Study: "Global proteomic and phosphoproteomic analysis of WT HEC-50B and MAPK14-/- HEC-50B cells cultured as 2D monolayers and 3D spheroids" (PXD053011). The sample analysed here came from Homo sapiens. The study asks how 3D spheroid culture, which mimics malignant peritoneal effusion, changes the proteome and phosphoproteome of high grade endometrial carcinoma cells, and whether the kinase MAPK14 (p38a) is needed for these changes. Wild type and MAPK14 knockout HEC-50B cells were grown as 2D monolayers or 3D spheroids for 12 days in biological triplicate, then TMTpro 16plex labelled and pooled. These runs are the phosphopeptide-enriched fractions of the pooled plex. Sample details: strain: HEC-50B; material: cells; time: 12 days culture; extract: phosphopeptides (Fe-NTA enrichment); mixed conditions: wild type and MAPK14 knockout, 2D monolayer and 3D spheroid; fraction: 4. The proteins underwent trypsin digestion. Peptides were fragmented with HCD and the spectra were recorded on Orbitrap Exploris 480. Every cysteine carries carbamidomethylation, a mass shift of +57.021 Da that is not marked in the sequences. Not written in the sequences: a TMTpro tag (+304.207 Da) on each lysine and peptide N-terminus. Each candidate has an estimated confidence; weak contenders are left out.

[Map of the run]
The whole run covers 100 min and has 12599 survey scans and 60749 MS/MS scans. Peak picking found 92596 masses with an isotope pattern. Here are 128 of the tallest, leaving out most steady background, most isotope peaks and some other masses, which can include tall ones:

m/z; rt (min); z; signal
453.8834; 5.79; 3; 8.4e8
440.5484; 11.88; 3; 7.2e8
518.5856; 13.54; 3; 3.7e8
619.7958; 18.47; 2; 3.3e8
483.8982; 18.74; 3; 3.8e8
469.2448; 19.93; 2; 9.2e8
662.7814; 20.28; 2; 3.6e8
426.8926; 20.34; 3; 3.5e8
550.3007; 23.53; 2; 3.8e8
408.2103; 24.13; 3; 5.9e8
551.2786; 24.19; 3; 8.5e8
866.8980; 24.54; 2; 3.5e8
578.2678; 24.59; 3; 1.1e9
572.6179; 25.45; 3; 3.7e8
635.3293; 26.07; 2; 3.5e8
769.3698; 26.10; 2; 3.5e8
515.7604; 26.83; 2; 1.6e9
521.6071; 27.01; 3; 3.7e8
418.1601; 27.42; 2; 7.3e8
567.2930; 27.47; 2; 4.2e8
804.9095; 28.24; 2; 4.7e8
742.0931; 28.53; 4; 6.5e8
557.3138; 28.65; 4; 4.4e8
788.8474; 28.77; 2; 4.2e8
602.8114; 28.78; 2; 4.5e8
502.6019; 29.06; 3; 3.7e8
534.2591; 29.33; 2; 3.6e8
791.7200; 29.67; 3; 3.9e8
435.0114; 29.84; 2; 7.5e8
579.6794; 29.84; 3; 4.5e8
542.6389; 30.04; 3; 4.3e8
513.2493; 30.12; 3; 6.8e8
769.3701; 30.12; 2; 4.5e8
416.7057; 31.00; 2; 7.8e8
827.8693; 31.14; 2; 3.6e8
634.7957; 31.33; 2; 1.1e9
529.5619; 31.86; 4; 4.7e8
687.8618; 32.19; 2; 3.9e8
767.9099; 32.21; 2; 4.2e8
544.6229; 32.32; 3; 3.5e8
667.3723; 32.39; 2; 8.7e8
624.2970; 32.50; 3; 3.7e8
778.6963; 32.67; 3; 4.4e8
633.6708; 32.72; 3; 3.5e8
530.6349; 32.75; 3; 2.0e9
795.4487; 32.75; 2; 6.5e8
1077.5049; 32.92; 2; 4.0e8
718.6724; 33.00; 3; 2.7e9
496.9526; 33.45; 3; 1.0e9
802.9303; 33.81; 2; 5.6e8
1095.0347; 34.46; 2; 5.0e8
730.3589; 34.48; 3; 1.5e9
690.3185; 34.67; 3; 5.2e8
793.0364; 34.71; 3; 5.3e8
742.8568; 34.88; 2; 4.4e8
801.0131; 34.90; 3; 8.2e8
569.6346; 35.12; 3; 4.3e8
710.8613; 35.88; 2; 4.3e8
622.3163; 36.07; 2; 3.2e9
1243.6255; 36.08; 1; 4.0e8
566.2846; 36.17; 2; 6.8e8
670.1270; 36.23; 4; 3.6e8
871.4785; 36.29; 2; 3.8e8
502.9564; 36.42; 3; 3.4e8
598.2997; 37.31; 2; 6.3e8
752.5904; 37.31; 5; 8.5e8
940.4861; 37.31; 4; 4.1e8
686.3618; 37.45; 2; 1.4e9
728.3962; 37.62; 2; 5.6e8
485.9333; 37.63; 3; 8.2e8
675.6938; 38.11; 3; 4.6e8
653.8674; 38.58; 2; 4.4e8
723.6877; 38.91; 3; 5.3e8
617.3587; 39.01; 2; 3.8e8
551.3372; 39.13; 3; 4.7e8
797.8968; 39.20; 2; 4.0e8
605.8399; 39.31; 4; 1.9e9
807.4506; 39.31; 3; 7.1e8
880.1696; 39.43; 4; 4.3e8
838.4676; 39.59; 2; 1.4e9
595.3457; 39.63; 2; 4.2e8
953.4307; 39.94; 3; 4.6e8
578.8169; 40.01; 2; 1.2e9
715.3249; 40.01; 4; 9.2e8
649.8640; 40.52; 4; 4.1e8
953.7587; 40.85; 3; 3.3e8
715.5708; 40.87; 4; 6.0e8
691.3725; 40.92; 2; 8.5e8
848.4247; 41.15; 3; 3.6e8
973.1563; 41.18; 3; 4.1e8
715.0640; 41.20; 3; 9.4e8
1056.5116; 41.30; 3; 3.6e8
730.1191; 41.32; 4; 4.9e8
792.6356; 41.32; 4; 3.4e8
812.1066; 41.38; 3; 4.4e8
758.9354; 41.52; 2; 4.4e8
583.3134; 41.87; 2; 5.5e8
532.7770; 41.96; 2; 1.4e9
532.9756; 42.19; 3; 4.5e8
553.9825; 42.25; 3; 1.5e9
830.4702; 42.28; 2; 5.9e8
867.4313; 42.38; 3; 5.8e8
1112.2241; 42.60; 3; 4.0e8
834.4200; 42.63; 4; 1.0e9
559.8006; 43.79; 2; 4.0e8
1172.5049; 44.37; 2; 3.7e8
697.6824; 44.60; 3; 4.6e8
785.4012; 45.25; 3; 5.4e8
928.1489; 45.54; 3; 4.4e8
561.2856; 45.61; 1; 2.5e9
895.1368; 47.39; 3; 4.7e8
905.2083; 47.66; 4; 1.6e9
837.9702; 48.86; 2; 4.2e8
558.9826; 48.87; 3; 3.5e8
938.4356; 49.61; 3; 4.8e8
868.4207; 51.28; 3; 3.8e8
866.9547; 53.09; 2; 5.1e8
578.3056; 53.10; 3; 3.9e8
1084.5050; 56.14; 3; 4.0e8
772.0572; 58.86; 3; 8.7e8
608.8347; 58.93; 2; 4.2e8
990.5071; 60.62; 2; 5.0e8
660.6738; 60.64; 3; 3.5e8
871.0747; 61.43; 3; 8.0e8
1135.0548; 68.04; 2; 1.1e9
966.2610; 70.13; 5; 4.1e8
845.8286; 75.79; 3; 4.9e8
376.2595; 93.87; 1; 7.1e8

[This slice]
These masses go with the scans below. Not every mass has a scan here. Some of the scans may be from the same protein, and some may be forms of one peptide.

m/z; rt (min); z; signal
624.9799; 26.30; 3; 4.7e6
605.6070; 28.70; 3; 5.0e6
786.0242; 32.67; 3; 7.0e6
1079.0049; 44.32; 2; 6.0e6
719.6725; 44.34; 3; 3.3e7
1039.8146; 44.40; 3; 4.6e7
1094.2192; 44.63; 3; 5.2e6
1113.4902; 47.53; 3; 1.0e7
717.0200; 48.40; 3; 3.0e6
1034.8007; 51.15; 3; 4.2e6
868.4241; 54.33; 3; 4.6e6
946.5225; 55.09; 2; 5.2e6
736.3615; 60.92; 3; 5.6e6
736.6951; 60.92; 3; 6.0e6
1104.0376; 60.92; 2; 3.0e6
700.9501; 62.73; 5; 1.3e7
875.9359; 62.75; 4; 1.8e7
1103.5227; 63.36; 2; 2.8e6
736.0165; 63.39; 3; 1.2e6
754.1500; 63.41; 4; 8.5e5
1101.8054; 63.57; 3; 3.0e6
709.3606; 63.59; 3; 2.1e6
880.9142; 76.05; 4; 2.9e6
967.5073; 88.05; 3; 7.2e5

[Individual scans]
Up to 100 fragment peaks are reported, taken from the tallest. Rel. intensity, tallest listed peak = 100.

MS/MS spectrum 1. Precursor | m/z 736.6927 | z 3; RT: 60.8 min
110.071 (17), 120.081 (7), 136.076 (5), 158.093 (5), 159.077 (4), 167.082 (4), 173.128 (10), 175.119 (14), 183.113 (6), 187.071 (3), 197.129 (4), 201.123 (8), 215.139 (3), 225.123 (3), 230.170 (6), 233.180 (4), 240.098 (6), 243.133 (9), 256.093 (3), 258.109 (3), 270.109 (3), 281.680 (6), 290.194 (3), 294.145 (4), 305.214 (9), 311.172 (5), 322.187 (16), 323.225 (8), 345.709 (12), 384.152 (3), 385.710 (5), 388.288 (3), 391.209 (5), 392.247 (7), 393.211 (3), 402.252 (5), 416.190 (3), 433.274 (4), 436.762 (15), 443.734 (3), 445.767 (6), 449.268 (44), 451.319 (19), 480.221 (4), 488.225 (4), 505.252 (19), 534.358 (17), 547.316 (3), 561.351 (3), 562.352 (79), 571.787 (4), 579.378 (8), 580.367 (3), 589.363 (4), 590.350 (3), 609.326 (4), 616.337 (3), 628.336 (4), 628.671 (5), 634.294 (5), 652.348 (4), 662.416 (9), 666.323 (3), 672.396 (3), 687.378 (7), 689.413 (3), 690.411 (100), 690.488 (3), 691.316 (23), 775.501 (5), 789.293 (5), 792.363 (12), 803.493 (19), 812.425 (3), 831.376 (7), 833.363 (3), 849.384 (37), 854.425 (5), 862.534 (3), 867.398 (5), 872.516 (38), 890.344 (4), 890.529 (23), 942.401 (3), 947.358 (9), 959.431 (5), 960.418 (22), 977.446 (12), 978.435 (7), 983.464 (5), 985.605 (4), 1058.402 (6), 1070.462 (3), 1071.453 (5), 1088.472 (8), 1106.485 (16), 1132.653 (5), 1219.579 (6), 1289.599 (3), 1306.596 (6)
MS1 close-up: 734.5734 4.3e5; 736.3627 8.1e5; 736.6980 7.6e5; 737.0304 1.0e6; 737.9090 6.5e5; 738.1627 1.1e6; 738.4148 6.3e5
Sequence: SGLQLSLEQGTGENS[+79.9663]FR selected as M+1
Estimated confidence: confident
Protein: Nuclear autoantigen Sp-100 (SP100, P23497)
Interpreted peaks: y1 at 175.119, y2 at 322.187, y6 at 789.293, y7 at 890.344, y8 at 947.358, b1 at 392.247, b2 at 449.268, b3 at 562.352, b4 at 690.411, b5 at 803.493, b6 at 890.529, b8 at 1132.653, y1-NH3 at 158.093, y3-H3PO4 at 391.209, y4-H3PO4 at 505.252, y5-H3PO4 at 634.294, y6-H3PO4 at 691.316, y7-H3PO4 at 792.363, y8-H3PO4 at 849.384, y9-H3PO4 at 977.446, y9-NH3 at 1058.402, y10-H3PO4 at 1106.485, y11-H3PO4 at 1219.579, y12-H3PO4 at 1306.596, b4-H2O at 672.396, b6-H2O at 872.516, b7-H2O at 985.605, a3 at 534.358, a4 at 662.416, a5 at 775.501, a6 at 862.534, internal-GT at 159.077, internal-LS-CO at 173.128, internal-LS-H2O at 183.113, internal-GE at 187.071, internal-LS at 201.123, internal-LE-CO at 215.139, internal-LE-H2O at 225.123, internal-EQ-H2O at 240.098, internal-LE at 243.133, internal-EQ at 258.109, imm F at 120.081, cleaved tag at 305.214

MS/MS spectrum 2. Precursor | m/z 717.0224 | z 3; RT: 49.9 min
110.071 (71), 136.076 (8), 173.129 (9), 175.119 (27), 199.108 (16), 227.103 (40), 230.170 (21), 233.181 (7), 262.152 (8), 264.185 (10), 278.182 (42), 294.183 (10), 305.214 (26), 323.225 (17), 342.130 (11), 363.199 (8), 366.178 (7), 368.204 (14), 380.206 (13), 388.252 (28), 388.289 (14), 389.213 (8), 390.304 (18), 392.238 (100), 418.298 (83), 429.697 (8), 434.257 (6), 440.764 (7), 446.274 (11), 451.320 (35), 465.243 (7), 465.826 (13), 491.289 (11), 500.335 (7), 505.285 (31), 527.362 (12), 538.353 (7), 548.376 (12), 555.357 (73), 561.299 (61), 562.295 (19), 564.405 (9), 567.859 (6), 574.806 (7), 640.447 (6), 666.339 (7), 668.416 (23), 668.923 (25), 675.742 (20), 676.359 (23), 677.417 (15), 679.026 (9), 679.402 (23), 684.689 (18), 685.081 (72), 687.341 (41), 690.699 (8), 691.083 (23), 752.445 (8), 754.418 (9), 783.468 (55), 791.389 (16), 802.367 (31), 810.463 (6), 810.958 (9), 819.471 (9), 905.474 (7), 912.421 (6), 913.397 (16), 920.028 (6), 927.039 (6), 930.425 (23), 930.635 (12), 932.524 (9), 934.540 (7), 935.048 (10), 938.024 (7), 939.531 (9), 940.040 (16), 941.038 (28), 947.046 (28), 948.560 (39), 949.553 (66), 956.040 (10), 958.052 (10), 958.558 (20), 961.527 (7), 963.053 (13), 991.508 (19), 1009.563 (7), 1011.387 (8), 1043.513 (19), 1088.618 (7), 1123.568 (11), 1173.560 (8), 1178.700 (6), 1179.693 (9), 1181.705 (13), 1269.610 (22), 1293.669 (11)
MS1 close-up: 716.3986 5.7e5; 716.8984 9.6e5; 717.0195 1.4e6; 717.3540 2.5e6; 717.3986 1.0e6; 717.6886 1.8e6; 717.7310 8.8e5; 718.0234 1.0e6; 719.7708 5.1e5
Sequence: no peptide assigned

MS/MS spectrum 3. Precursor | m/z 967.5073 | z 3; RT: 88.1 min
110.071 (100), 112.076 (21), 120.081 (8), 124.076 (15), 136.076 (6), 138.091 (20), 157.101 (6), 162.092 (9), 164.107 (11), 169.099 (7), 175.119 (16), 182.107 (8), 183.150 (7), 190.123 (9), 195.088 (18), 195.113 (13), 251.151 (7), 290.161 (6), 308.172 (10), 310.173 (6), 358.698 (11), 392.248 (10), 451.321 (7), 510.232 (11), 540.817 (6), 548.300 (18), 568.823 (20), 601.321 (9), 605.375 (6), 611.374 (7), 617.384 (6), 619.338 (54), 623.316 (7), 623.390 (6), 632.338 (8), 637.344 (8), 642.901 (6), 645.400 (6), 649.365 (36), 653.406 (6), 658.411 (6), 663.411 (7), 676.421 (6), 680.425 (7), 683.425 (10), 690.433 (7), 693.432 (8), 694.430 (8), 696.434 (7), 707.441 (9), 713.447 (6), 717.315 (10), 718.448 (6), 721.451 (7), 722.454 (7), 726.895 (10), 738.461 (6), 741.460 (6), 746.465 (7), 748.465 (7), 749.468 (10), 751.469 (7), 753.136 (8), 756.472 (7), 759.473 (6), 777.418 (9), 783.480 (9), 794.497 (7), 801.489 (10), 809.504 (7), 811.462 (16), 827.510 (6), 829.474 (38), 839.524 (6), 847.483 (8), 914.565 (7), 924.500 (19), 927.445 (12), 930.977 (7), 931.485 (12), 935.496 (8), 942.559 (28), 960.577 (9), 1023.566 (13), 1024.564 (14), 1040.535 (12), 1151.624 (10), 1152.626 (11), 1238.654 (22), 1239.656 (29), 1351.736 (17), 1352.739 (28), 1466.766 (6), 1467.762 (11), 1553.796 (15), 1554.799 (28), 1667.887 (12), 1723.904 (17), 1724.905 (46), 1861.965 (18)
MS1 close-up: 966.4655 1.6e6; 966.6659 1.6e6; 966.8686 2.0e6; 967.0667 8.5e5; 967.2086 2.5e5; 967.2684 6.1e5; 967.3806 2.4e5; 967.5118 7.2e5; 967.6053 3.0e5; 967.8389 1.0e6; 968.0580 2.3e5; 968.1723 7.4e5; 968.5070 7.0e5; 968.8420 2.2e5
Sequence: SSS[+79.9663]APLIHGLSDLSQVFQPYTLR
Estimated confidence: tentative
Could also be: SS[+79.9663]SAPLIHGLSDLSQVFQPYTLR (doubtful)
The doubt is over which residue is modified.
Protein: PABIR family member 2 (PABIR2, Q7Z309)
Interpreted peaks for the first candidate: y1 at 175.119, y5 at 649.365, y6 at 777.418, y7 at 924.500, y8 at 1023.566, y9 at 1151.624, y10 at 1238.654, y11 at 1351.736, y12 at 1466.766, y13 at 1553.796, y15 at 1723.904, y16 2+ at 930.977, b1 at 392.248, b4 at 717.315, b6 at 927.445, b7 at 1040.535, y5-NH3 at 632.338, b3-H3PO4 at 548.300, b4-H3PO4 at 619.338, b6-H3PO4 at 829.474, b7-H3PO4 at 942.559, b9-H3PO4 2+ at 568.823, internal-AP at 169.099, internal-HG at 195.088, internal-IH at 251.151, internal-IHG at 308.172, imm H at 110.071, imm F at 120.081, imm Y at 136.076, y16 2+ 13C at 931.485, y8 13C at 1024.564, y9 13C at 1152.626, y10 13C at 1239.656

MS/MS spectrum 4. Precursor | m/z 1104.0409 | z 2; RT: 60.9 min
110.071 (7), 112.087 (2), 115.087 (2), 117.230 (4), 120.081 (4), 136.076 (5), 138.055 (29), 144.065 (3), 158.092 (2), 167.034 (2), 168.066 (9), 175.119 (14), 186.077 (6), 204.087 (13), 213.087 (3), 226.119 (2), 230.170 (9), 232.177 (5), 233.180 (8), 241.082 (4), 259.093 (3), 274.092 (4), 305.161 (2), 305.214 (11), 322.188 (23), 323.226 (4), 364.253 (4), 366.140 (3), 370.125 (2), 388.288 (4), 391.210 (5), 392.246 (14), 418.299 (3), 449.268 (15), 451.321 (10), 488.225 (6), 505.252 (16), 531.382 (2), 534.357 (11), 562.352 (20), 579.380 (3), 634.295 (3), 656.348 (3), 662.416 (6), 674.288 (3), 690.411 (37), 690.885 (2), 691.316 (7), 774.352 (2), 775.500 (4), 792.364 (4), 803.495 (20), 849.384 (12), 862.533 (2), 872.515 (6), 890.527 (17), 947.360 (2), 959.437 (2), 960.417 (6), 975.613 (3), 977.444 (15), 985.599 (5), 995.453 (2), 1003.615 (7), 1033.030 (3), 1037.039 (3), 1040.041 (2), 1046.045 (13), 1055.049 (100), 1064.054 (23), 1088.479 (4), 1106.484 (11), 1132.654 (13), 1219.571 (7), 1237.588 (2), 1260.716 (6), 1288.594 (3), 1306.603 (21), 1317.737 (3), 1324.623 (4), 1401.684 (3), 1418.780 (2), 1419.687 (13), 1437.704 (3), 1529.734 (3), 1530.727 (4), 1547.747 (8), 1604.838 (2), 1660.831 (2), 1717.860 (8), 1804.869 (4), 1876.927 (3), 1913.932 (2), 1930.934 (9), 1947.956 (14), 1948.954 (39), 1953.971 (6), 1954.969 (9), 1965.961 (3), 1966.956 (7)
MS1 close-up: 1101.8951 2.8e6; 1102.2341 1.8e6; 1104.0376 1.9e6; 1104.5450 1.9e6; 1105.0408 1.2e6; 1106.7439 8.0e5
Sequence: SGLQLSLEQGTGENS[+79.9663]FR
Estimated confidence: confident
Protein: Nuclear autoantigen Sp-100 (SP100, P23497)
Interpreted peaks: y1 at 175.119, y2 at 322.188, y8 at 947.360, b1 at 392.246, b2 at 449.268, b3 at 562.352, b4 at 690.411, b5 at 803.495, b6 at 890.527, b7 at 1003.615, b8 at 1132.654, b9 at 1260.716, b10 at 1317.737, b11 at 1418.780, b13 at 1604.838, y1-NH3 at 158.092, y2-NH3 at 305.161, y3-H3PO4 at 391.210, y4-H3PO4 at 505.252, y5-H3PO4 at 634.295, y6-H3PO4 at 691.316, y7-H3PO4 at 792.364, y8-H3PO4 at 849.384, y9-H3PO4 at 977.444, y10-H3PO4 at 1106.484, y11-H3PO4 at 1219.571, y12-H3PO4 at 1306.603, y13-H3PO4 at 1419.687, y14-H3PO4 at 1547.747, y15-H3PO4 at 1660.831, y16-H3PO4 at 1717.860, b6-H2O at 872.515, b7-H2O at 985.599, a1 at 364.253, a3 at 534.357, a4 at 662.416, a5 at 775.500, a6 at 862.533, a7 at 975.613, precursor-H3PO4 2+ at 1055.049, imm R-NH3 at 112.087, imm F at 120.081, cleaved tag at 305.214

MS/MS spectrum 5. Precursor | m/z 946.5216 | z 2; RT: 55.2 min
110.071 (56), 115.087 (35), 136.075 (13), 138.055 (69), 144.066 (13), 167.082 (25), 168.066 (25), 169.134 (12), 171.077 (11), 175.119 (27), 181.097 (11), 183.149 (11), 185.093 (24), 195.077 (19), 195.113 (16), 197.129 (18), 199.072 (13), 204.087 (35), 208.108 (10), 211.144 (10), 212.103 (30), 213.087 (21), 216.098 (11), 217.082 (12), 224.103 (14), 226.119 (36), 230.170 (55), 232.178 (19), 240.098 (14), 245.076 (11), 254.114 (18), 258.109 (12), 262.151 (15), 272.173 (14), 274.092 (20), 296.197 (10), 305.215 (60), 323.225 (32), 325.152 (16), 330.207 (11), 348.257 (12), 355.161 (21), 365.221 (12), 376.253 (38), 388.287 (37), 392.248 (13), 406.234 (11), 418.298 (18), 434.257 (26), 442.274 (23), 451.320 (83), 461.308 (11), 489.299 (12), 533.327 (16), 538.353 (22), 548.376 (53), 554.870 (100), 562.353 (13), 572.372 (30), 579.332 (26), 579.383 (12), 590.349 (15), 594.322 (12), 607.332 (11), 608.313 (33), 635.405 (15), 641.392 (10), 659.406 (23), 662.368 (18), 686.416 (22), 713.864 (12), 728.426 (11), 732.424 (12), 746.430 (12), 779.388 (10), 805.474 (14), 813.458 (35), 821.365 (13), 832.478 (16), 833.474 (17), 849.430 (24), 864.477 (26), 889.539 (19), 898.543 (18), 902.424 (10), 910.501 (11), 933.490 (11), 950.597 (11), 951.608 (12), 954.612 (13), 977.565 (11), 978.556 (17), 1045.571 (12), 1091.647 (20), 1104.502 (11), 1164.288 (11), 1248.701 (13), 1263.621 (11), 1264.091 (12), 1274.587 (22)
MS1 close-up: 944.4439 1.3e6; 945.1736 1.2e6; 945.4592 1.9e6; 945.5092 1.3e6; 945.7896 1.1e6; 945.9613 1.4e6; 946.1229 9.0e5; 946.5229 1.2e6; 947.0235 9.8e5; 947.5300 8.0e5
Sequence: none found

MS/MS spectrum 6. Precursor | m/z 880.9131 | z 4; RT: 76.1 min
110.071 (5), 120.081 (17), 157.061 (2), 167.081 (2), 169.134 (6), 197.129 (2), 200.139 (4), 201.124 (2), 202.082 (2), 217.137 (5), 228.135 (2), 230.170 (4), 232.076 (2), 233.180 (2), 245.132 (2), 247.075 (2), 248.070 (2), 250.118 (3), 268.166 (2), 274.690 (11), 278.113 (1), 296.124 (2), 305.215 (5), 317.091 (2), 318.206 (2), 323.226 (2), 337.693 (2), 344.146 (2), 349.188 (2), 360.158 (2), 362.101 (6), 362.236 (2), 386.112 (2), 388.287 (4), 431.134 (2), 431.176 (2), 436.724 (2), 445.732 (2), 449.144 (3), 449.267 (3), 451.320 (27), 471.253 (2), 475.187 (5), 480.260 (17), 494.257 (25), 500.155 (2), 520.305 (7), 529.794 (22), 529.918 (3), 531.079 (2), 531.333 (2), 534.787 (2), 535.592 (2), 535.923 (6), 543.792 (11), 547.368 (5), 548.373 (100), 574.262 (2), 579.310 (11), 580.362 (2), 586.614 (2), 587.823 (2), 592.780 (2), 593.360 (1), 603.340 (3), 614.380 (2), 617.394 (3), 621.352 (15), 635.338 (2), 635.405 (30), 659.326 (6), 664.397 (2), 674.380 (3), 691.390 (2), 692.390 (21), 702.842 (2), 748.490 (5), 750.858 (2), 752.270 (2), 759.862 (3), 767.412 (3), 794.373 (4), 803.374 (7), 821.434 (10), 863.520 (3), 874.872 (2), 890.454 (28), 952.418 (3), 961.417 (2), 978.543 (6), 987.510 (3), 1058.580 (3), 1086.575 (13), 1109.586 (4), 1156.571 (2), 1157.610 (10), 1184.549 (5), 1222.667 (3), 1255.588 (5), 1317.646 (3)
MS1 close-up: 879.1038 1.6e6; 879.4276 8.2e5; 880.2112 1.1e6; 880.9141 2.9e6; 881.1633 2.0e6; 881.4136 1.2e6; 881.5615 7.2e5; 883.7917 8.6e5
Sequence: GSATAES[+79.9663]PVACSNSCSSFILMDDLSPK selected as M+1
Estimated confidence: confident
Protein: PABIR family member 2 (PABIR2, Q7Z309)
Interpreted peaks: y1 at 451.320, y2 at 548.373, y2 2+ at 274.690, y3 at 635.405, y3 2+ at 318.206, y4 at 748.490, y5 at 863.520, y6 at 978.543, y7 at 1109.586, y8 at 1222.667, b1 at 362.236, b2 at 449.267, b3 at 520.305, b4 at 621.352, b5 at 692.390, b6 at 821.434, b9 at 1184.549, b10 at 1255.588, y3-H2O at 617.394, b4-H2O at 603.340, b5-H2O at 674.380, b7-H3PO4 at 890.454, b8-H3PO4 at 987.510, b9-H3PO4 at 1086.575, b10-H3PO4 at 1157.610, b11-H3PO4 at 1317.646, a4 at 593.360, a5 at 664.397, internal-PV-CO at 169.134, internal-PV at 197.129, internal-LS at 201.124, internal-SN at 202.082, internal-LM-CO at 217.137, internal-AC at 232.076, internal-LM at 245.132, internal-MD at 247.075, internal-CS at 248.070, internal-PVA at 268.166, internal-DDL at 344.146, internal-LMD at 360.158, internal-MDD at 362.101, internal-DDLS at 431.176, internal-CSNS at 449.144, internal-LMDD at 475.187, imm F at 120.081, cleaved tag at 305.215

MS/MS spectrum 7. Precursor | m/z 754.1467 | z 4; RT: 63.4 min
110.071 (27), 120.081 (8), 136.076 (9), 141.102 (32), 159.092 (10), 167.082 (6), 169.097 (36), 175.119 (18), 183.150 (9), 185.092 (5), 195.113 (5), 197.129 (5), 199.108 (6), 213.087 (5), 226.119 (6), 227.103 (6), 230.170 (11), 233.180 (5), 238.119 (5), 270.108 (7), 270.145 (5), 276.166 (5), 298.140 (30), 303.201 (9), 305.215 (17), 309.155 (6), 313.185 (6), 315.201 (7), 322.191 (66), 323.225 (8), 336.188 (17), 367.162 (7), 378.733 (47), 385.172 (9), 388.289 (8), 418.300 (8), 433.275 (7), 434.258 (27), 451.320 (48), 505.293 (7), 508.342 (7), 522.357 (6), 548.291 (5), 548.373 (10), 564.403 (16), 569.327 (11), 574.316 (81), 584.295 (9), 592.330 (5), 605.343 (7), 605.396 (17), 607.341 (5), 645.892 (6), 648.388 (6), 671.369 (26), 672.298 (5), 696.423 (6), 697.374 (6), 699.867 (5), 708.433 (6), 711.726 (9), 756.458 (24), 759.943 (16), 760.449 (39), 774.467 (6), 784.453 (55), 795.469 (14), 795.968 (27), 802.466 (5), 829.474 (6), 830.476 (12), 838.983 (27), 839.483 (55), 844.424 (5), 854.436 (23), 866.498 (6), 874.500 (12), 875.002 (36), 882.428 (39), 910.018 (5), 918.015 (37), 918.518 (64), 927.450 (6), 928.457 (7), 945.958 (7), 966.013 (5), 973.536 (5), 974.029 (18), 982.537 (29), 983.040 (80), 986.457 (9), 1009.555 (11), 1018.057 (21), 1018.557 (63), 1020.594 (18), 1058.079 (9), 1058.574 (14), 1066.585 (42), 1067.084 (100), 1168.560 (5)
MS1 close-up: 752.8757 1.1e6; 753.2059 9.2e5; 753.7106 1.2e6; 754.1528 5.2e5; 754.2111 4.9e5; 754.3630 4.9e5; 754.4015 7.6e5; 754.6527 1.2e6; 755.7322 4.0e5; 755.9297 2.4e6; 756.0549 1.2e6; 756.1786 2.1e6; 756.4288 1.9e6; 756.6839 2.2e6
Sequence: EAS[+79.9663]PLPAESASAGATLRPLLLSGHGAR
Estimated confidence: fairly confident
Protein: Homeobox protein MSX-2 (MSX2, P35548)
Interpreted peaks: y1 at 175.119, y6 at 584.295, y7 at 697.374, y10 at 1020.594, y15 2+ at 759.943, y16 2+ at 795.469, y17 2+ at 838.983, y18 2+ at 874.500, y19 2+ at 918.015, y20 2+ at 982.537, y21 2+ at 1018.057, y22 2+ at 1066.585, b1 at 434.258, b2 at 505.293, b3 at 672.298, b5 at 882.428, y17-NH3 2+ at 830.476, y20-H2O 2+ at 973.536, y20-NH3 2+ at 974.029, y22-NH3 2+ at 1058.079, b3-H3PO4 at 574.316, b4-H3PO4 at 671.369, b5-H3PO4 at 784.453, a5 at 854.436, internal-PAE at 298.140, internal-PAES at 385.172, imm H at 110.071, cleaved tag at 305.215, y19 2+ 13C at 918.518, y22-NH3 2+ 13C at 1058.574, y22 2+ 13C at 1067.084

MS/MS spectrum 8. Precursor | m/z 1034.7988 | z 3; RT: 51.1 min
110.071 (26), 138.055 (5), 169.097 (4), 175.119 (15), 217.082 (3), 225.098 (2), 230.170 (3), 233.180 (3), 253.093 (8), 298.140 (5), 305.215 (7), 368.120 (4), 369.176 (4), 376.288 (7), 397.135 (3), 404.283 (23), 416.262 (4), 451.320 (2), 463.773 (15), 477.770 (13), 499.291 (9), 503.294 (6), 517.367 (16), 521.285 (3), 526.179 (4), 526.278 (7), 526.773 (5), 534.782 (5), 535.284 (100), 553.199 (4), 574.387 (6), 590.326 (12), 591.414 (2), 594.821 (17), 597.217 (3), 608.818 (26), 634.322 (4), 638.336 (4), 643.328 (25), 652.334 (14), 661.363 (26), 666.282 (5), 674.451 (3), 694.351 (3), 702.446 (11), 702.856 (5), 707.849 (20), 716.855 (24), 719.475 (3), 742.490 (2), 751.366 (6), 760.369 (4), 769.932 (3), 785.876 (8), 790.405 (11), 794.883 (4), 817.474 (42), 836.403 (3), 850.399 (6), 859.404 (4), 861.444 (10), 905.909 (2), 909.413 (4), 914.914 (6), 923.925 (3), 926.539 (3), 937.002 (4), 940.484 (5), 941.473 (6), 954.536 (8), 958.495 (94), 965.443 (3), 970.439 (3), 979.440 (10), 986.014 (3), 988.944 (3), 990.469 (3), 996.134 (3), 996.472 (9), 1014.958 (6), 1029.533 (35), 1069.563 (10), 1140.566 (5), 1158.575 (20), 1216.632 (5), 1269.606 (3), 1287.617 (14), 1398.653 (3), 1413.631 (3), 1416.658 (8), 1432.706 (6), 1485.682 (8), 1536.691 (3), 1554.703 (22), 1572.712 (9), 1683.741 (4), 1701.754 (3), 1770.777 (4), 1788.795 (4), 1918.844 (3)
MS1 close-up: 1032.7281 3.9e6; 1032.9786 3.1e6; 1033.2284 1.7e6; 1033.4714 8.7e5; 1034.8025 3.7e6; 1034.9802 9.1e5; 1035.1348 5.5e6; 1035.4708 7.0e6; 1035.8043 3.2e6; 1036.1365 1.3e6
Sequence: VIGQDHDFSESS[+79.9663]EEEAPAEASSGALR
Estimated confidence: fairly confident
Could also be: VIGQDHDFSES[+79.9663]SEEEAPAEASSGALR (doubtful)
The doubt is over which residue is modified.
Protein: Nuclear autoantigen Sp-100 (SP100, P23497)
Interpreted peaks for the first candidate: y1 at 175.119, y4 at 416.262, y5 at 503.294, y6 at 590.326, y7 at 661.363, y8 at 790.405, y9 at 861.444, y10 at 958.495, y11 at 1029.533, y12 at 1158.575, y13 at 1287.617, y14 at 1416.658, b1 at 404.283, b2 at 517.367, b3 at 574.387, b4 at 702.446, b5 at 817.474, b6 at 954.536, b6 2+ at 477.770, b7 at 1069.563, b7 2+ at 535.284, b8 at 1216.632, b8 2+ at 608.818, b9 2+ at 652.334, b10 at 1432.706, b10 2+ at 716.855, b11 2+ at 760.369, y10-H2O at 940.484, y10-NH3 at 941.473, y12-H2O at 1140.566, y13-H2O at 1269.606, y14-H2O at 1398.653, y15-H3PO4 at 1485.682, y16-H3PO4 at 1572.712, y17-H3PO4 at 1701.754, y18-H3PO4 at 1788.795, b7-H2O 2+ at 526.278, b7-NH3 2+ at 526.773, b9-H2O 2+ at 643.328, b10-H2O 2+ at 707.849, b11-H2O 2+ at 751.366, b12-H3PO4 2+ at 794.883, b13-H3PO4 2+ at 859.404, b14-H3PO4 2+ at 923.925, a1 at 376.288, a4 at 674.451, a6 at 926.539, internal-AP at 169.097, internal-SE at 217.082, internal-DH-CO at 225.098, internal-DH at 253.093, internal-EAP at 298.140, internal-DHD at 368.120, internal-EAPA at 369.176, imm H at 110.071, cleaved tag at 305.215

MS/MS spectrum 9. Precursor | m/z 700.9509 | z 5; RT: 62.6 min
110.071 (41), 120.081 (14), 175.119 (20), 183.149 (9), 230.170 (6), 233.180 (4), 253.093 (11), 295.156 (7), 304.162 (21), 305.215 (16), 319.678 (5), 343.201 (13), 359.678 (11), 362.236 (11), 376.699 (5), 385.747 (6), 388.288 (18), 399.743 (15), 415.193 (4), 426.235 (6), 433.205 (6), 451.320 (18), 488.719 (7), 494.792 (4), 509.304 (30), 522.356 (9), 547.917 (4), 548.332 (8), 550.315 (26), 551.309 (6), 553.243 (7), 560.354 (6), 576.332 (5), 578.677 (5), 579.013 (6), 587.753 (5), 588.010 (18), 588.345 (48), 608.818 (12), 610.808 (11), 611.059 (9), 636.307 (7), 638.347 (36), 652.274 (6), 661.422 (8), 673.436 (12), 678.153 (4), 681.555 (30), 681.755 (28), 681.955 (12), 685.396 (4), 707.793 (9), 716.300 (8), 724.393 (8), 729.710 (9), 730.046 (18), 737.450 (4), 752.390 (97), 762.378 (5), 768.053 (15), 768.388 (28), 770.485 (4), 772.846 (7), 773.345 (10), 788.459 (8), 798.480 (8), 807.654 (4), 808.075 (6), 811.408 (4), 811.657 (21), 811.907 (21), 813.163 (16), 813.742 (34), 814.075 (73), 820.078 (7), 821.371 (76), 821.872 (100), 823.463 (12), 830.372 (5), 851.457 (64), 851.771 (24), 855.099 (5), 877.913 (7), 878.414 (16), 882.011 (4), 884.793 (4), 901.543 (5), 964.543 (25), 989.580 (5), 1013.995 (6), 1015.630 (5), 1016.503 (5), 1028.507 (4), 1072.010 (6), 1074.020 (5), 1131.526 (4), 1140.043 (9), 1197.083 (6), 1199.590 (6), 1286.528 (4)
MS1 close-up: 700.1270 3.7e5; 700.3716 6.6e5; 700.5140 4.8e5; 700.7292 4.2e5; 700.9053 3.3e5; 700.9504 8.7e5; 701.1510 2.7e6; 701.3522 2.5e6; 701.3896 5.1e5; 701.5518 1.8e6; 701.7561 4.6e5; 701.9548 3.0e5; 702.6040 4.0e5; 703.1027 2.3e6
Sequence: GFENVIHDKLPLQES[+79.9663]EEEEREER
Estimated confidence: confident
Protein: Nuclear autoantigen Sp-100 (SP100, P23497)
Interpreted peaks: y1 at 175.119, y2 at 304.162, y3 at 433.205, y4 2+ at 295.156, y5 2+ at 359.678, y7 2+ at 488.719, y8 2+ at 553.243, y15 3+ at 762.378, b1 at 362.236, b2 at 509.304, b3 at 638.347, b4 at 752.390, b5 at 851.457, b6 at 964.543, b7 2+ at 551.309, b8 2+ at 608.818, b9 3+ at 550.315, b10 3+ at 588.010, y3-H2O at 415.193, y6-NH3 at 830.372, y9-H3PO4 2+ at 587.753, y10-H3PO4 2+ at 652.274, y11-H3PO4 2+ at 716.300, y12-H3PO4 2+ at 772.846, y13-H3PO4 2+ at 821.371, y14-H3PO4 2+ at 877.913, a4 at 724.393, a5 at 823.463, internal-DKL at 661.422, internal-HDK at 685.396, internal-IHDK at 798.480, imm H at 110.071, imm F at 120.081, cleaved tag at 305.215, y12-H3PO4 2+ 13C at 773.345, y13-H3PO4 2+ 13C at 821.872

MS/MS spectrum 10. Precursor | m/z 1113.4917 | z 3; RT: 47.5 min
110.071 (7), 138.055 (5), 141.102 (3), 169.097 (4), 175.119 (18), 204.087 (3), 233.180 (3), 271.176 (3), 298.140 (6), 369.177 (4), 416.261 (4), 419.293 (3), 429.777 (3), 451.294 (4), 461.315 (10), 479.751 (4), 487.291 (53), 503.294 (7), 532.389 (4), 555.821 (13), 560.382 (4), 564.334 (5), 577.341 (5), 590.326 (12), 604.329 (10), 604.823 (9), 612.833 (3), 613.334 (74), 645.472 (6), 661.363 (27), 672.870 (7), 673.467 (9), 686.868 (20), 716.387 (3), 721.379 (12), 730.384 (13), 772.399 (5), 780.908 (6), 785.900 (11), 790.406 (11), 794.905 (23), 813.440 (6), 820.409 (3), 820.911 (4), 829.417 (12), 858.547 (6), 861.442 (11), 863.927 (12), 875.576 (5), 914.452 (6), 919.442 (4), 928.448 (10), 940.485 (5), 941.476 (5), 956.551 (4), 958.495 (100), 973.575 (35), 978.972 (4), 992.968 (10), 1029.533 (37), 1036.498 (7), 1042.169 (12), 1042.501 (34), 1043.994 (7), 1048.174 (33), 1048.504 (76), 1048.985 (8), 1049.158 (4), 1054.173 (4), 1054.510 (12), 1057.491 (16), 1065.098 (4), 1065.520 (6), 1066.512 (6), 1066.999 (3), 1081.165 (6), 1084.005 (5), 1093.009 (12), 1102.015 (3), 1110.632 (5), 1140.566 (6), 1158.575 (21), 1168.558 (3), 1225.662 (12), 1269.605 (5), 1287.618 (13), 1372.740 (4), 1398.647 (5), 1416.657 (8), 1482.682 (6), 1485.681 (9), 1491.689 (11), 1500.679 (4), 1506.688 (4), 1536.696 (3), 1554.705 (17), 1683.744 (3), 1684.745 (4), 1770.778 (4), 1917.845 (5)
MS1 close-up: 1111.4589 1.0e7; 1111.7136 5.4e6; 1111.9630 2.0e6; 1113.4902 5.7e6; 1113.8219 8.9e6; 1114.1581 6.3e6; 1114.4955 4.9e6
Against scan 8, this peptide measures about 236.08 Da heavier. Shared peaks include that scan's y7, y8, y9, y10, y11, y12, y13 and y14.
Sequence: RVIGQDHDFSES[+79.9663]S[+79.9663]EEEAPAEASSGALR
Estimated confidence: leaning
Could also be: RVIGQDHDFS[+79.9663]ESS[+79.9663]EEEAPAEASSGALR (doubtful)
The doubt is over which residue is modified.
Protein: Nuclear autoantigen Sp-100 (SP100, P23497)
Interpreted peaks for the first candidate: y1 at 175.119, y4 at 416.261, y5 at 503.294, y6 at 590.326, y7 at 661.363, y8 at 790.406, y9 at 861.442, y10 at 958.495, y10 2+ at 479.751, y11 at 1029.533, y12 at 1158.575, y13 at 1287.618, y14 at 1416.657, b1 at 461.315, b2 at 560.382, b3 at 673.467, b5 at 858.547, b5 2+ at 429.777, b6 at 973.575, b6 2+ at 487.291, b7 at 1110.632, b7 2+ at 555.821, b8 at 1225.662, b8 2+ at 613.334, b9 at 1372.740, b9 2+ at 686.868, b10 2+ at 730.384, b11 2+ at 794.905, y2-NH3 at 271.176, y8-H2O at 772.399, y10-H2O at 940.485, y10-NH3 at 941.476, y12-H2O at 1140.566, y13-H2O at 1269.605, y14-H2O at 1398.647, y15-H3PO4 at 1485.681, b6-NH3 at 956.551, b8-H2O 2+ at 604.329, b8-NH3 2+ at 604.823, b10-H2O 2+ at 721.379, b11-H2O 2+ at 785.900, b12-H3PO4 2+ at 829.417, a2 at 532.389, a3 at 645.472, internal-AP-CO at 141.102, internal-AP at 169.097, internal-EAP at 298.140, internal-EAPA at 369.177, imm H at 110.071

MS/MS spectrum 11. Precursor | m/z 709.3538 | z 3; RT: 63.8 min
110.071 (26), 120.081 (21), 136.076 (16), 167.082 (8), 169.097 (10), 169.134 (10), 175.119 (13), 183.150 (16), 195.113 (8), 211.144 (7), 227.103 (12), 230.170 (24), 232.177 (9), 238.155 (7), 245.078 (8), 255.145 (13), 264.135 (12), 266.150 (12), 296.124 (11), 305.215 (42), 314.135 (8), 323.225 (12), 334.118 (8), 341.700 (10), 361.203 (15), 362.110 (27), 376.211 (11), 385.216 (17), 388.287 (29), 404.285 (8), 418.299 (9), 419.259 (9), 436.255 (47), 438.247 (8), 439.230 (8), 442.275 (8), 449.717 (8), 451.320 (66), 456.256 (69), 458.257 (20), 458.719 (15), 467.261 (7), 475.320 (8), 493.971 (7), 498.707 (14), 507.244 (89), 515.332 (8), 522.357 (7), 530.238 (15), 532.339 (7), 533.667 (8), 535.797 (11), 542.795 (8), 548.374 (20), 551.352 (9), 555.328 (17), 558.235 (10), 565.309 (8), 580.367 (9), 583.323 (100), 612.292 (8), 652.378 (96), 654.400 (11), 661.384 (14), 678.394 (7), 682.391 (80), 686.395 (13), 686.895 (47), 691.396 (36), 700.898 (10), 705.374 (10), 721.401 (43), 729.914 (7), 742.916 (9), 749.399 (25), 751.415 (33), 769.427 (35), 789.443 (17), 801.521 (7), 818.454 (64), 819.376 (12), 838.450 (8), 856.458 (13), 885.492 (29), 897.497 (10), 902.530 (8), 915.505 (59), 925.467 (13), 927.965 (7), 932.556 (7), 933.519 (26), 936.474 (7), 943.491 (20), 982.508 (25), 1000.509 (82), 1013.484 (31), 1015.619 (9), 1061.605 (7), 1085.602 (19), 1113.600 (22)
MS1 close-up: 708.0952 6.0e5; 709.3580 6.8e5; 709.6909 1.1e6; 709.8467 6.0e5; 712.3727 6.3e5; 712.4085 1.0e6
Sequence: MFVSSSGLPPS[+79.9663]PVPSPR
Estimated confidence: fairly confident
Protein: PABIR family member 2 (PABIR2, Q7Z309)
Interpreted peaks: y1 at 175.119, y4 at 456.256, y5 at 555.328, y6 at 652.378, y7 at 819.376, y8 2+ at 458.719, y9 at 1013.484, y9 2+ at 507.244, b1 at 436.255, b2 at 583.323, b3 at 682.391, b4 at 769.427, b5 at 856.458, b6 at 943.491, b7 at 1000.509, b8 at 1113.600, y2-NH3 at 255.145, y4-H2O at 438.247, y4-NH3 at 439.230, y7-H3PO4 at 721.401, y7-H3PO4 2+ at 361.203, y8-H3PO4 at 818.454, y8-H2O 2+ at 449.717, y9-H3PO4 at 915.505, y9-H3PO4 2+ at 458.257, y11-H3PO4 at 1085.602, b2-H2O at 565.309, b4-H2O at 751.415, b5-H2O at 838.450, b7-H2O at 982.508, a3 at 654.400, internal-LP-CO at 183.150, internal-PP at 195.113, internal-LP at 211.144, internal-PPS[+79.9663] at 362.110, internal-PPS[+79.9663]PV at 558.235, imm F at 120.081, cleaved tag at 305.215

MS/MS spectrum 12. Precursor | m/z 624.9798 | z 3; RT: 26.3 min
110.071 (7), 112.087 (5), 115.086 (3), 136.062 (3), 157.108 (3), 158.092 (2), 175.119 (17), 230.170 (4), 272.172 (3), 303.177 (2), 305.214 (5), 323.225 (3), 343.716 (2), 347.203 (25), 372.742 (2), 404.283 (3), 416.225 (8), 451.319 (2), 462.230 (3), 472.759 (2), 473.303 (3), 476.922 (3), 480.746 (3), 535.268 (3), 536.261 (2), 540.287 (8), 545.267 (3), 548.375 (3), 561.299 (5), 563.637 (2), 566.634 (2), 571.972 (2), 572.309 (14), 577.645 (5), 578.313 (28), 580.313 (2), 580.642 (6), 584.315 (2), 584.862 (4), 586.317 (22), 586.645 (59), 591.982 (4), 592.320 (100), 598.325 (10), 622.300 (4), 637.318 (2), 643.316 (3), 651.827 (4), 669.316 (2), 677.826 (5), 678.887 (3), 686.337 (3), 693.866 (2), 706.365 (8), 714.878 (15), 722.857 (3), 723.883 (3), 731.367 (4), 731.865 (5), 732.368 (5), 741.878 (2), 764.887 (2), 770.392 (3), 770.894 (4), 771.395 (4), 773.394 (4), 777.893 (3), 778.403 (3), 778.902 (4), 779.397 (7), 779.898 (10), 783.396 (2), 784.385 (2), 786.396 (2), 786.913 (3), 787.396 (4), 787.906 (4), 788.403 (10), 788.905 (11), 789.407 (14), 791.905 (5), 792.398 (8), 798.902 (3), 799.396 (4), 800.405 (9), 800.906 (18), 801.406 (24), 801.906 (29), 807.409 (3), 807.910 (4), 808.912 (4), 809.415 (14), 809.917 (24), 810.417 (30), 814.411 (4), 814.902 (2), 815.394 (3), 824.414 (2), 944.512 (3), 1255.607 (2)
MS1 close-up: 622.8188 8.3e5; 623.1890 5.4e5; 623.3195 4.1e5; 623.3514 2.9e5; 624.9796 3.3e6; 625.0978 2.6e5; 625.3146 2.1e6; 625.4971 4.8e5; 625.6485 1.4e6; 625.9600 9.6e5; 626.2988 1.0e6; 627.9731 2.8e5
Sequence: VS[+79.9663]GREENRVDATR
Estimated confidence: confident
Protein: Tyrosine-protein phosphatase non-receptor type 14 (PTPN14, Q15678)
Interpreted peaks: y1 at 175.119, y3 at 347.203, y4 at 462.230, y5 at 561.299, y7 2+ at 416.225, y8 2+ at 480.746, y9 2+ at 545.267, y11 2+ at 651.827, b1 at 404.283, y1-H2O at 157.108, y1-NH3 at 158.092, y7-NH3 at 814.411, y9-H2O 2+ at 536.261, y11-NH3 2+ at 643.316, y12-H3PO4 2+ at 686.337, b2-H3PO4 at 473.303, b4-H3PO4 2+ at 343.716, b6-H3PO4 at 944.512, b6-H3PO4 2+ at 472.759, b10-H3PO4 2+ at 714.878, precursor-H3PO4 3+ at 592.320, imm R-NH3 at 112.087, cleaved tag at 305.214

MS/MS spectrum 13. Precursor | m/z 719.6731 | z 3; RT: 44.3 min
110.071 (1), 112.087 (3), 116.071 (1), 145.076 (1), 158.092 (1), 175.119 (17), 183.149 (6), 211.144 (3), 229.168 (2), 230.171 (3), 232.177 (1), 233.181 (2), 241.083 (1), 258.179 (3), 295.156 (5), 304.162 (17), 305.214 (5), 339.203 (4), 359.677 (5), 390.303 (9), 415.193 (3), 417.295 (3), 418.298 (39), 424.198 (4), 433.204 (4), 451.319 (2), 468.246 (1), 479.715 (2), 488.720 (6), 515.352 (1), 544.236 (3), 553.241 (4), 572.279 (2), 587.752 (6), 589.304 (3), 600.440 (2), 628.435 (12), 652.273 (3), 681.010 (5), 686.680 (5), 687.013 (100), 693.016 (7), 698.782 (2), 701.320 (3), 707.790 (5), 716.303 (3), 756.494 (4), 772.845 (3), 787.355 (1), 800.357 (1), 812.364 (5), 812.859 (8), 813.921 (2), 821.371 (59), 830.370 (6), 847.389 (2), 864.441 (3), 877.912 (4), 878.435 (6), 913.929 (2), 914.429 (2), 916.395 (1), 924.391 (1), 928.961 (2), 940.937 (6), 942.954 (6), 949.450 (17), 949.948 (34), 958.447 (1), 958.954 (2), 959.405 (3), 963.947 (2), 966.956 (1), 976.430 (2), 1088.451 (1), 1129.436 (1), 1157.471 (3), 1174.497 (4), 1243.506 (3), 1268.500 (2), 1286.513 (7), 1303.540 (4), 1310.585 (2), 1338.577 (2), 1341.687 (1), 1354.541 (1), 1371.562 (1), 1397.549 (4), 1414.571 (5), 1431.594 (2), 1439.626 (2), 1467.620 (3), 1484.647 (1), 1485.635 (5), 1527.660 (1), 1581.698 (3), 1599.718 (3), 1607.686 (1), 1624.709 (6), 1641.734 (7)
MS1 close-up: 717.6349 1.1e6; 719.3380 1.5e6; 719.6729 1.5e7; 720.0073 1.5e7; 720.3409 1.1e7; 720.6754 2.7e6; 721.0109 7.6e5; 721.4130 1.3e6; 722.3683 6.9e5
Relative to scan 9, the neutral mass is about 1343.72 Da lighter. The peaks in common include scan 9's y1, y2, y3, y4 2+, y5 2+, y7 2+ and y8 2+.
Sequence: LPLQES[+79.9663]EEEEREER
Estimated confidence: confident
Protein: Nuclear autoantigen Sp-100 (SP100, P23497)
Interpreted peaks: y1 at 175.119, y2 at 304.162, y3 at 433.204, y4 at 589.304, y4 2+ at 295.156, y5 2+ at 359.677, y6 at 847.389, y6 2+ at 424.198, y7 at 976.430, y7 2+ at 488.720, y8 2+ at 553.241, b1 at 418.298, b2 at 515.352, b3 at 628.435, b4 at 756.494, y1-NH3 at 158.092, y3-H2O at 415.193, y4-NH3 at 572.279, y5-NH3 at 701.320, y6-NH3 at 830.370, y7-NH3 at 959.405, y7-H2O 2+ at 479.715, y8-NH3 at 1088.451, y8-H2O 2+ at 544.236, y9-H3PO4 at 1174.497, y9-H3PO4 2+ at 587.752, y10-H3PO4 at 1303.540, y10-H3PO4 2+ at 652.273, y11-H3PO4 at 1431.594, y11-H3PO4 2+ at 716.303, y12-H3PO4 2+ at 772.845, y13-H3PO4 at 1641.734, y13-H3PO4 2+ at 821.371, b9-H3PO4 at 1341.687, b11-H3PO4 2+ at 813.921, b12-H3PO4 2+ at 878.435, b13-H3PO4 2+ at 942.954, a1 at 390.303, a3 at 600.440, precursor-H3PO4 3+ at 687.013, internal-PL-CO at 183.149, internal-PL at 211.144, internal-PLQ at 339.203, internal-PLQE at 468.246, imm R-NH3 at 112.087, cleaved tag at 305.214

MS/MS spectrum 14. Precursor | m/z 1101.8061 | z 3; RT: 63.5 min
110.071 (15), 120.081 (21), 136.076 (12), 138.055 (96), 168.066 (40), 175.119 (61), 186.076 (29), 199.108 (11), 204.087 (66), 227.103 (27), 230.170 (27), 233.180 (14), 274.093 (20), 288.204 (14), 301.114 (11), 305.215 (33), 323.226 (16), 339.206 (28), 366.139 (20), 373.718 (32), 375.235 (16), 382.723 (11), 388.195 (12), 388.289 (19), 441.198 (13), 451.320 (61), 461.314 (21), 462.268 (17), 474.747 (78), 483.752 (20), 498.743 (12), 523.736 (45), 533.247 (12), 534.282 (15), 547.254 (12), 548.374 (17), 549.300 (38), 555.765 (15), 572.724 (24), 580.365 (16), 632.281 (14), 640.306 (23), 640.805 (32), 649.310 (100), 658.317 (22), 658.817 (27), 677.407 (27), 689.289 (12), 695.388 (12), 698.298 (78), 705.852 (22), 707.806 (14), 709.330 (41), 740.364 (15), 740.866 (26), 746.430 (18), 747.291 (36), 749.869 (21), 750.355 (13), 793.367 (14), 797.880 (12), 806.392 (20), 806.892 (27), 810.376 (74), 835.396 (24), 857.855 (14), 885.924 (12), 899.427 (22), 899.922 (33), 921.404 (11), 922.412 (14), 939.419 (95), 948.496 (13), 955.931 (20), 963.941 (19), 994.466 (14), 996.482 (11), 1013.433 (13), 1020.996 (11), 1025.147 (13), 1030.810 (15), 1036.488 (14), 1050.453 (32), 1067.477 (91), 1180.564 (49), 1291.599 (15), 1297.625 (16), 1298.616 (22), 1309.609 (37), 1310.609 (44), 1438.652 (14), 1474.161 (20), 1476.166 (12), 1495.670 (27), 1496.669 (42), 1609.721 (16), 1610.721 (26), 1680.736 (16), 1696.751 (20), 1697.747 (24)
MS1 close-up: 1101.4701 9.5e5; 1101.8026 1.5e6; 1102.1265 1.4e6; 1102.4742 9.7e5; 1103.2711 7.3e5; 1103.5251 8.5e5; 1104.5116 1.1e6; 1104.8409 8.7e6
Sequence: RFS[+79.9663]SS[+79.9663]DFSDLSNGEELQETCSSSLR selected as M+1
Estimated confidence: fairly confident
Could also be: RFS[+79.9663]S[+79.9663]SDFSDLSNGEELQETCSSSLR selected as M+1 (doubtful)
The doubt is over which residue is modified.
Protein: Nuclear autoantigen Sp-100 (SP100, P23497)
Interpreted peaks for the first candidate: y1 at 175.119, y2 at 288.204, y3 at 375.235, y4 at 462.268, y5 at 549.300, y6 at 709.330, y7 at 810.376, y8 at 939.419, y9 at 1067.477, y10 at 1180.564, y11 at 1309.609, y12 at 1438.652, y13 at 1495.670, y14 at 1609.721, y15 at 1696.751, b1 at 461.314, b3 2+ at 388.195, b6 2+ at 572.724, b9 2+ at 747.291, y8-H2O at 921.404, y9-NH3 at 1050.453, y11-H2O at 1291.599, b3-H3PO4 at 677.407, b3-H3PO4 2+ at 339.206, b4-H3PO4 2+ at 382.723, b6-H3PO4 2+ at 523.736, b9-H3PO4 2+ at 698.298, internal-NGE at 301.114, imm F at 120.081, cleaved tag at 305.215, y8-H2O 13C at 922.412, y11 13C at 1310.609, y13 13C at 1496.669, y14 13C at 1610.721, y15 13C at 1697.747

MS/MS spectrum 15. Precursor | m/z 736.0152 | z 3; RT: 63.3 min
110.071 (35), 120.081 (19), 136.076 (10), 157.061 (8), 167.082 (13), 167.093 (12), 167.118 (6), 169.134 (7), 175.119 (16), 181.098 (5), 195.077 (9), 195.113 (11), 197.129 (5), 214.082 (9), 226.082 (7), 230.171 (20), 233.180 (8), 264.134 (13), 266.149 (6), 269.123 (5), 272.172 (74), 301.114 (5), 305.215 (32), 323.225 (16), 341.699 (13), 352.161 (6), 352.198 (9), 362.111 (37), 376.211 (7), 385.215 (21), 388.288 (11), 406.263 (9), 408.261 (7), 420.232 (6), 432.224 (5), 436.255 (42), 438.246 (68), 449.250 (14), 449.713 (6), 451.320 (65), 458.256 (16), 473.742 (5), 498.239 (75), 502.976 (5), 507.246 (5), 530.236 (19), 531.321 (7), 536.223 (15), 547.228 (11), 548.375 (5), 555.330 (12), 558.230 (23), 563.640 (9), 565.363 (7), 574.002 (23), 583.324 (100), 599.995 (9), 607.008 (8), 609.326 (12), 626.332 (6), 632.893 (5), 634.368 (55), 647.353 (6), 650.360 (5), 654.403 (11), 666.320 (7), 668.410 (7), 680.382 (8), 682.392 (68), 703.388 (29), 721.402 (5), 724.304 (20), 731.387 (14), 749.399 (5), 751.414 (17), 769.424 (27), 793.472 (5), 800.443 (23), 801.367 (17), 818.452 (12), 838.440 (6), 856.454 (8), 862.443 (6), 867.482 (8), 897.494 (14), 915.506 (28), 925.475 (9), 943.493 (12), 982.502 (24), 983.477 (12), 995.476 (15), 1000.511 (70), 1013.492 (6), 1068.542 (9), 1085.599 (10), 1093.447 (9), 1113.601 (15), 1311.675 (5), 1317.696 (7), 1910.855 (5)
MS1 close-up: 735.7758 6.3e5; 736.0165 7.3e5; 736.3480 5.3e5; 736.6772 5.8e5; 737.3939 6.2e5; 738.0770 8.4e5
Relative to scan 11, this peptide measures about 79.98 Da heavier. The peaks in common include that scan's b2, b3, b4, b5, b6, b7, b8 and y1. Moved by the same mass, divided by the ion's charge: that scan's y9 to 1093.447, y9 2+ to 547.228.
Sequence: MFVSSSGLPPS[+79.9663]PVPS[+79.9663]PR
Estimated confidence: confident
Protein: PABIR family member 2 (PABIR2, Q7Z309)
Interpreted peaks: y1 at 175.119, y2 at 272.172, y4 at 536.223, y9 at 1093.447, y9 2+ at 547.228, b1 at 436.255, b2 at 583.324, b3 at 682.392, b4 at 769.424, b5 at 856.454, b6 at 943.493, b7 at 1000.511, b8 at 1113.601, y4-H3PO4 at 438.246, y6-H3PO4 at 634.368, y7-H3PO4 at 801.367, y8-H3PO4 2+ at 449.713, y9-H3PO4 at 995.476, y9-H3PO4 2+ at 498.239, b4-H2O at 751.414, b5-H2O at 838.440, b6-H2O at 925.475, b7-H2O at 982.502, a1 at 408.261, a2 at 555.330, a3 at 654.403, a8 at 1085.599, internal-PP-CO at 167.118, internal-PV-CO at 169.134, internal-PP at 195.113, internal-PV at 197.129, internal-PPS[+79.9663] at 362.111, internal-PPS[+79.9663]PV at 558.230, imm F at 120.081, cleaved tag at 305.215

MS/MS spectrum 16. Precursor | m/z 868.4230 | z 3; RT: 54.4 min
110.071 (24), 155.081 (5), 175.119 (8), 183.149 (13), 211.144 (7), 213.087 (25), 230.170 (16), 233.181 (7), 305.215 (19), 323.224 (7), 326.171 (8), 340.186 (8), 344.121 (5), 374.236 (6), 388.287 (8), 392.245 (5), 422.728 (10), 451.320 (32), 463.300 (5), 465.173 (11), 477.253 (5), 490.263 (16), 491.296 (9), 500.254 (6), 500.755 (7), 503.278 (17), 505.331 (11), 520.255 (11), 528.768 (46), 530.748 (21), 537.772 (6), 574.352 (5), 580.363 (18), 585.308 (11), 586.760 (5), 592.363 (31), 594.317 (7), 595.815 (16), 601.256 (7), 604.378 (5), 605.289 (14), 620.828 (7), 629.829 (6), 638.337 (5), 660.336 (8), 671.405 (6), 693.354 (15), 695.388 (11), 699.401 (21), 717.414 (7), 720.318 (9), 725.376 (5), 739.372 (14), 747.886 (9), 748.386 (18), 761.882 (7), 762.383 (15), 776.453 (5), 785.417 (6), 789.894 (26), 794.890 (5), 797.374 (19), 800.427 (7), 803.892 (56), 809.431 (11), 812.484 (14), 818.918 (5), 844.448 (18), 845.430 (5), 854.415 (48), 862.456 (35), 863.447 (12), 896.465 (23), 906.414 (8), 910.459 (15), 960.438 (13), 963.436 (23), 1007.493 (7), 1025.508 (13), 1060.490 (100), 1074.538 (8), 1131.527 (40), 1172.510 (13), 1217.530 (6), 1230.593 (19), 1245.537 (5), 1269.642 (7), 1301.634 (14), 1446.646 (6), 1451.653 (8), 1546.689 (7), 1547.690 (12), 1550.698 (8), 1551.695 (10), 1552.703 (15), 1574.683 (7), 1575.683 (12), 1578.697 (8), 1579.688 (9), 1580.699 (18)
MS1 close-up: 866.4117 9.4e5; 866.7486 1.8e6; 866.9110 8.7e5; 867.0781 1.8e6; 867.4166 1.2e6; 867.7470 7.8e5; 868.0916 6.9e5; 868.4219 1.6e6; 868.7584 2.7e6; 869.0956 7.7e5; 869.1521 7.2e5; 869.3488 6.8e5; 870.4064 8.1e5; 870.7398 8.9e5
Sequence: S[+79.9663]EPVINNDNPLESNDEK selected as M+1
Estimated confidence: confident
Protein: Nuclear autoantigen Sp-100 (SP100, P23497)
Interpreted peaks: y1 at 451.320, y2 at 580.363, y3 at 695.388, y4 at 809.431, y5 at 896.465, y6 at 1025.508, b2 at 601.256, b4 at 797.374, b5 at 910.459, b2-H3PO4 at 503.278, b4-H3PO4 at 699.401, b5-H3PO4 at 812.484, b9-H3PO4 at 1269.642, b10-H2O at 1446.646, precursor 2+ at 1301.634, cleaved tag at 305.215

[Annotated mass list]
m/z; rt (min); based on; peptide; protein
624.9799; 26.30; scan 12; VS[+79.9663]GREENRVDATR; PTPN14
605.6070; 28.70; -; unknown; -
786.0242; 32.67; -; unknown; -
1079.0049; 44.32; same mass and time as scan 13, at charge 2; LPLQES[+79.9663]EEEEREER; SP100
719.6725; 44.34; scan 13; LPLQES[+79.9663]EEEEREER; SP100
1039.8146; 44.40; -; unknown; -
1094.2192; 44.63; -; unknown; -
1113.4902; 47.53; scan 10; RVIGQDHDFSES[+79.9663]S[+79.9663]EEEAPAEASSGALR (site uncertain); SP100
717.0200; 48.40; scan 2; unknown; -
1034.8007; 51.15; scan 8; VIGQDHDFSESS[+79.9663]EEEAPAEASSGALR (site uncertain); SP100
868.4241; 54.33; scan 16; S[+79.9663]EPVINNDNPLESNDEK selected as M+1; SP100
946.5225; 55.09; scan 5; unknown; -
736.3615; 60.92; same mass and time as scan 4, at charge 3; SGLQLSLEQGTGENS[+79.9663]FR; SP100
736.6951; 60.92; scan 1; SGLQLSLEQGTGENS[+79.9663]FR selected as M+1; SP100
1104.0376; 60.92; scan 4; SGLQLSLEQGTGENS[+79.9663]FR; SP100
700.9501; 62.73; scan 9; GFENVIHDKLPLQES[+79.9663]EEEEREER; SP100
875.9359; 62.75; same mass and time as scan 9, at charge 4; GFENVIHDKLPLQES[+79.9663]EEEEREER; SP100
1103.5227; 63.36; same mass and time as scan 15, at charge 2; MFVSSSGLPPS[+79.9663]PVPS[+79.9663]PR; PABIR2
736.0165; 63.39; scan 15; MFVSSSGLPPS[+79.9663]PVPS[+79.9663]PR; PABIR2
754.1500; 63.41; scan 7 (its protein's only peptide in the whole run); EAS[+79.9663]PLPAESASAGATLRPLLLSGHGAR; MSX2 (rests on one peptide)
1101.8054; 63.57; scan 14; RFS[+79.9663]SS[+79.9663]DFSDLSNGEELQETCSSSLR selected as M+1 (site uncertain); SP100
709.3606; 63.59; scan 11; MFVSSSGLPPS[+79.9663]PVPSPR; PABIR2
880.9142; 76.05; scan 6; GSATAES[+79.9663]PVACSNSCSSFILMDDLSPK selected as M+1; PABIR2
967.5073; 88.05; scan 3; SSS[+79.9663]APLIHGLSDLSQVFQPYTLR (site uncertain); PABIR2

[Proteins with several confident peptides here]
- Scans 1, 4, 8, 9, 10, 13, 14 and 16: 7 peptides of Nuclear autoantigen Sp-100 (SP100, P23497). These scans cover residues 143-182, 350-366, 398-424 and 449-473 of its 879 residues.
- Scans 3, 6, 11 and 15: 3 peptides of PABIR family member 2 (PABIR2, Q7Z309). These scans cover residues 23-45, 127-143 and 221-247 of its 247 residues.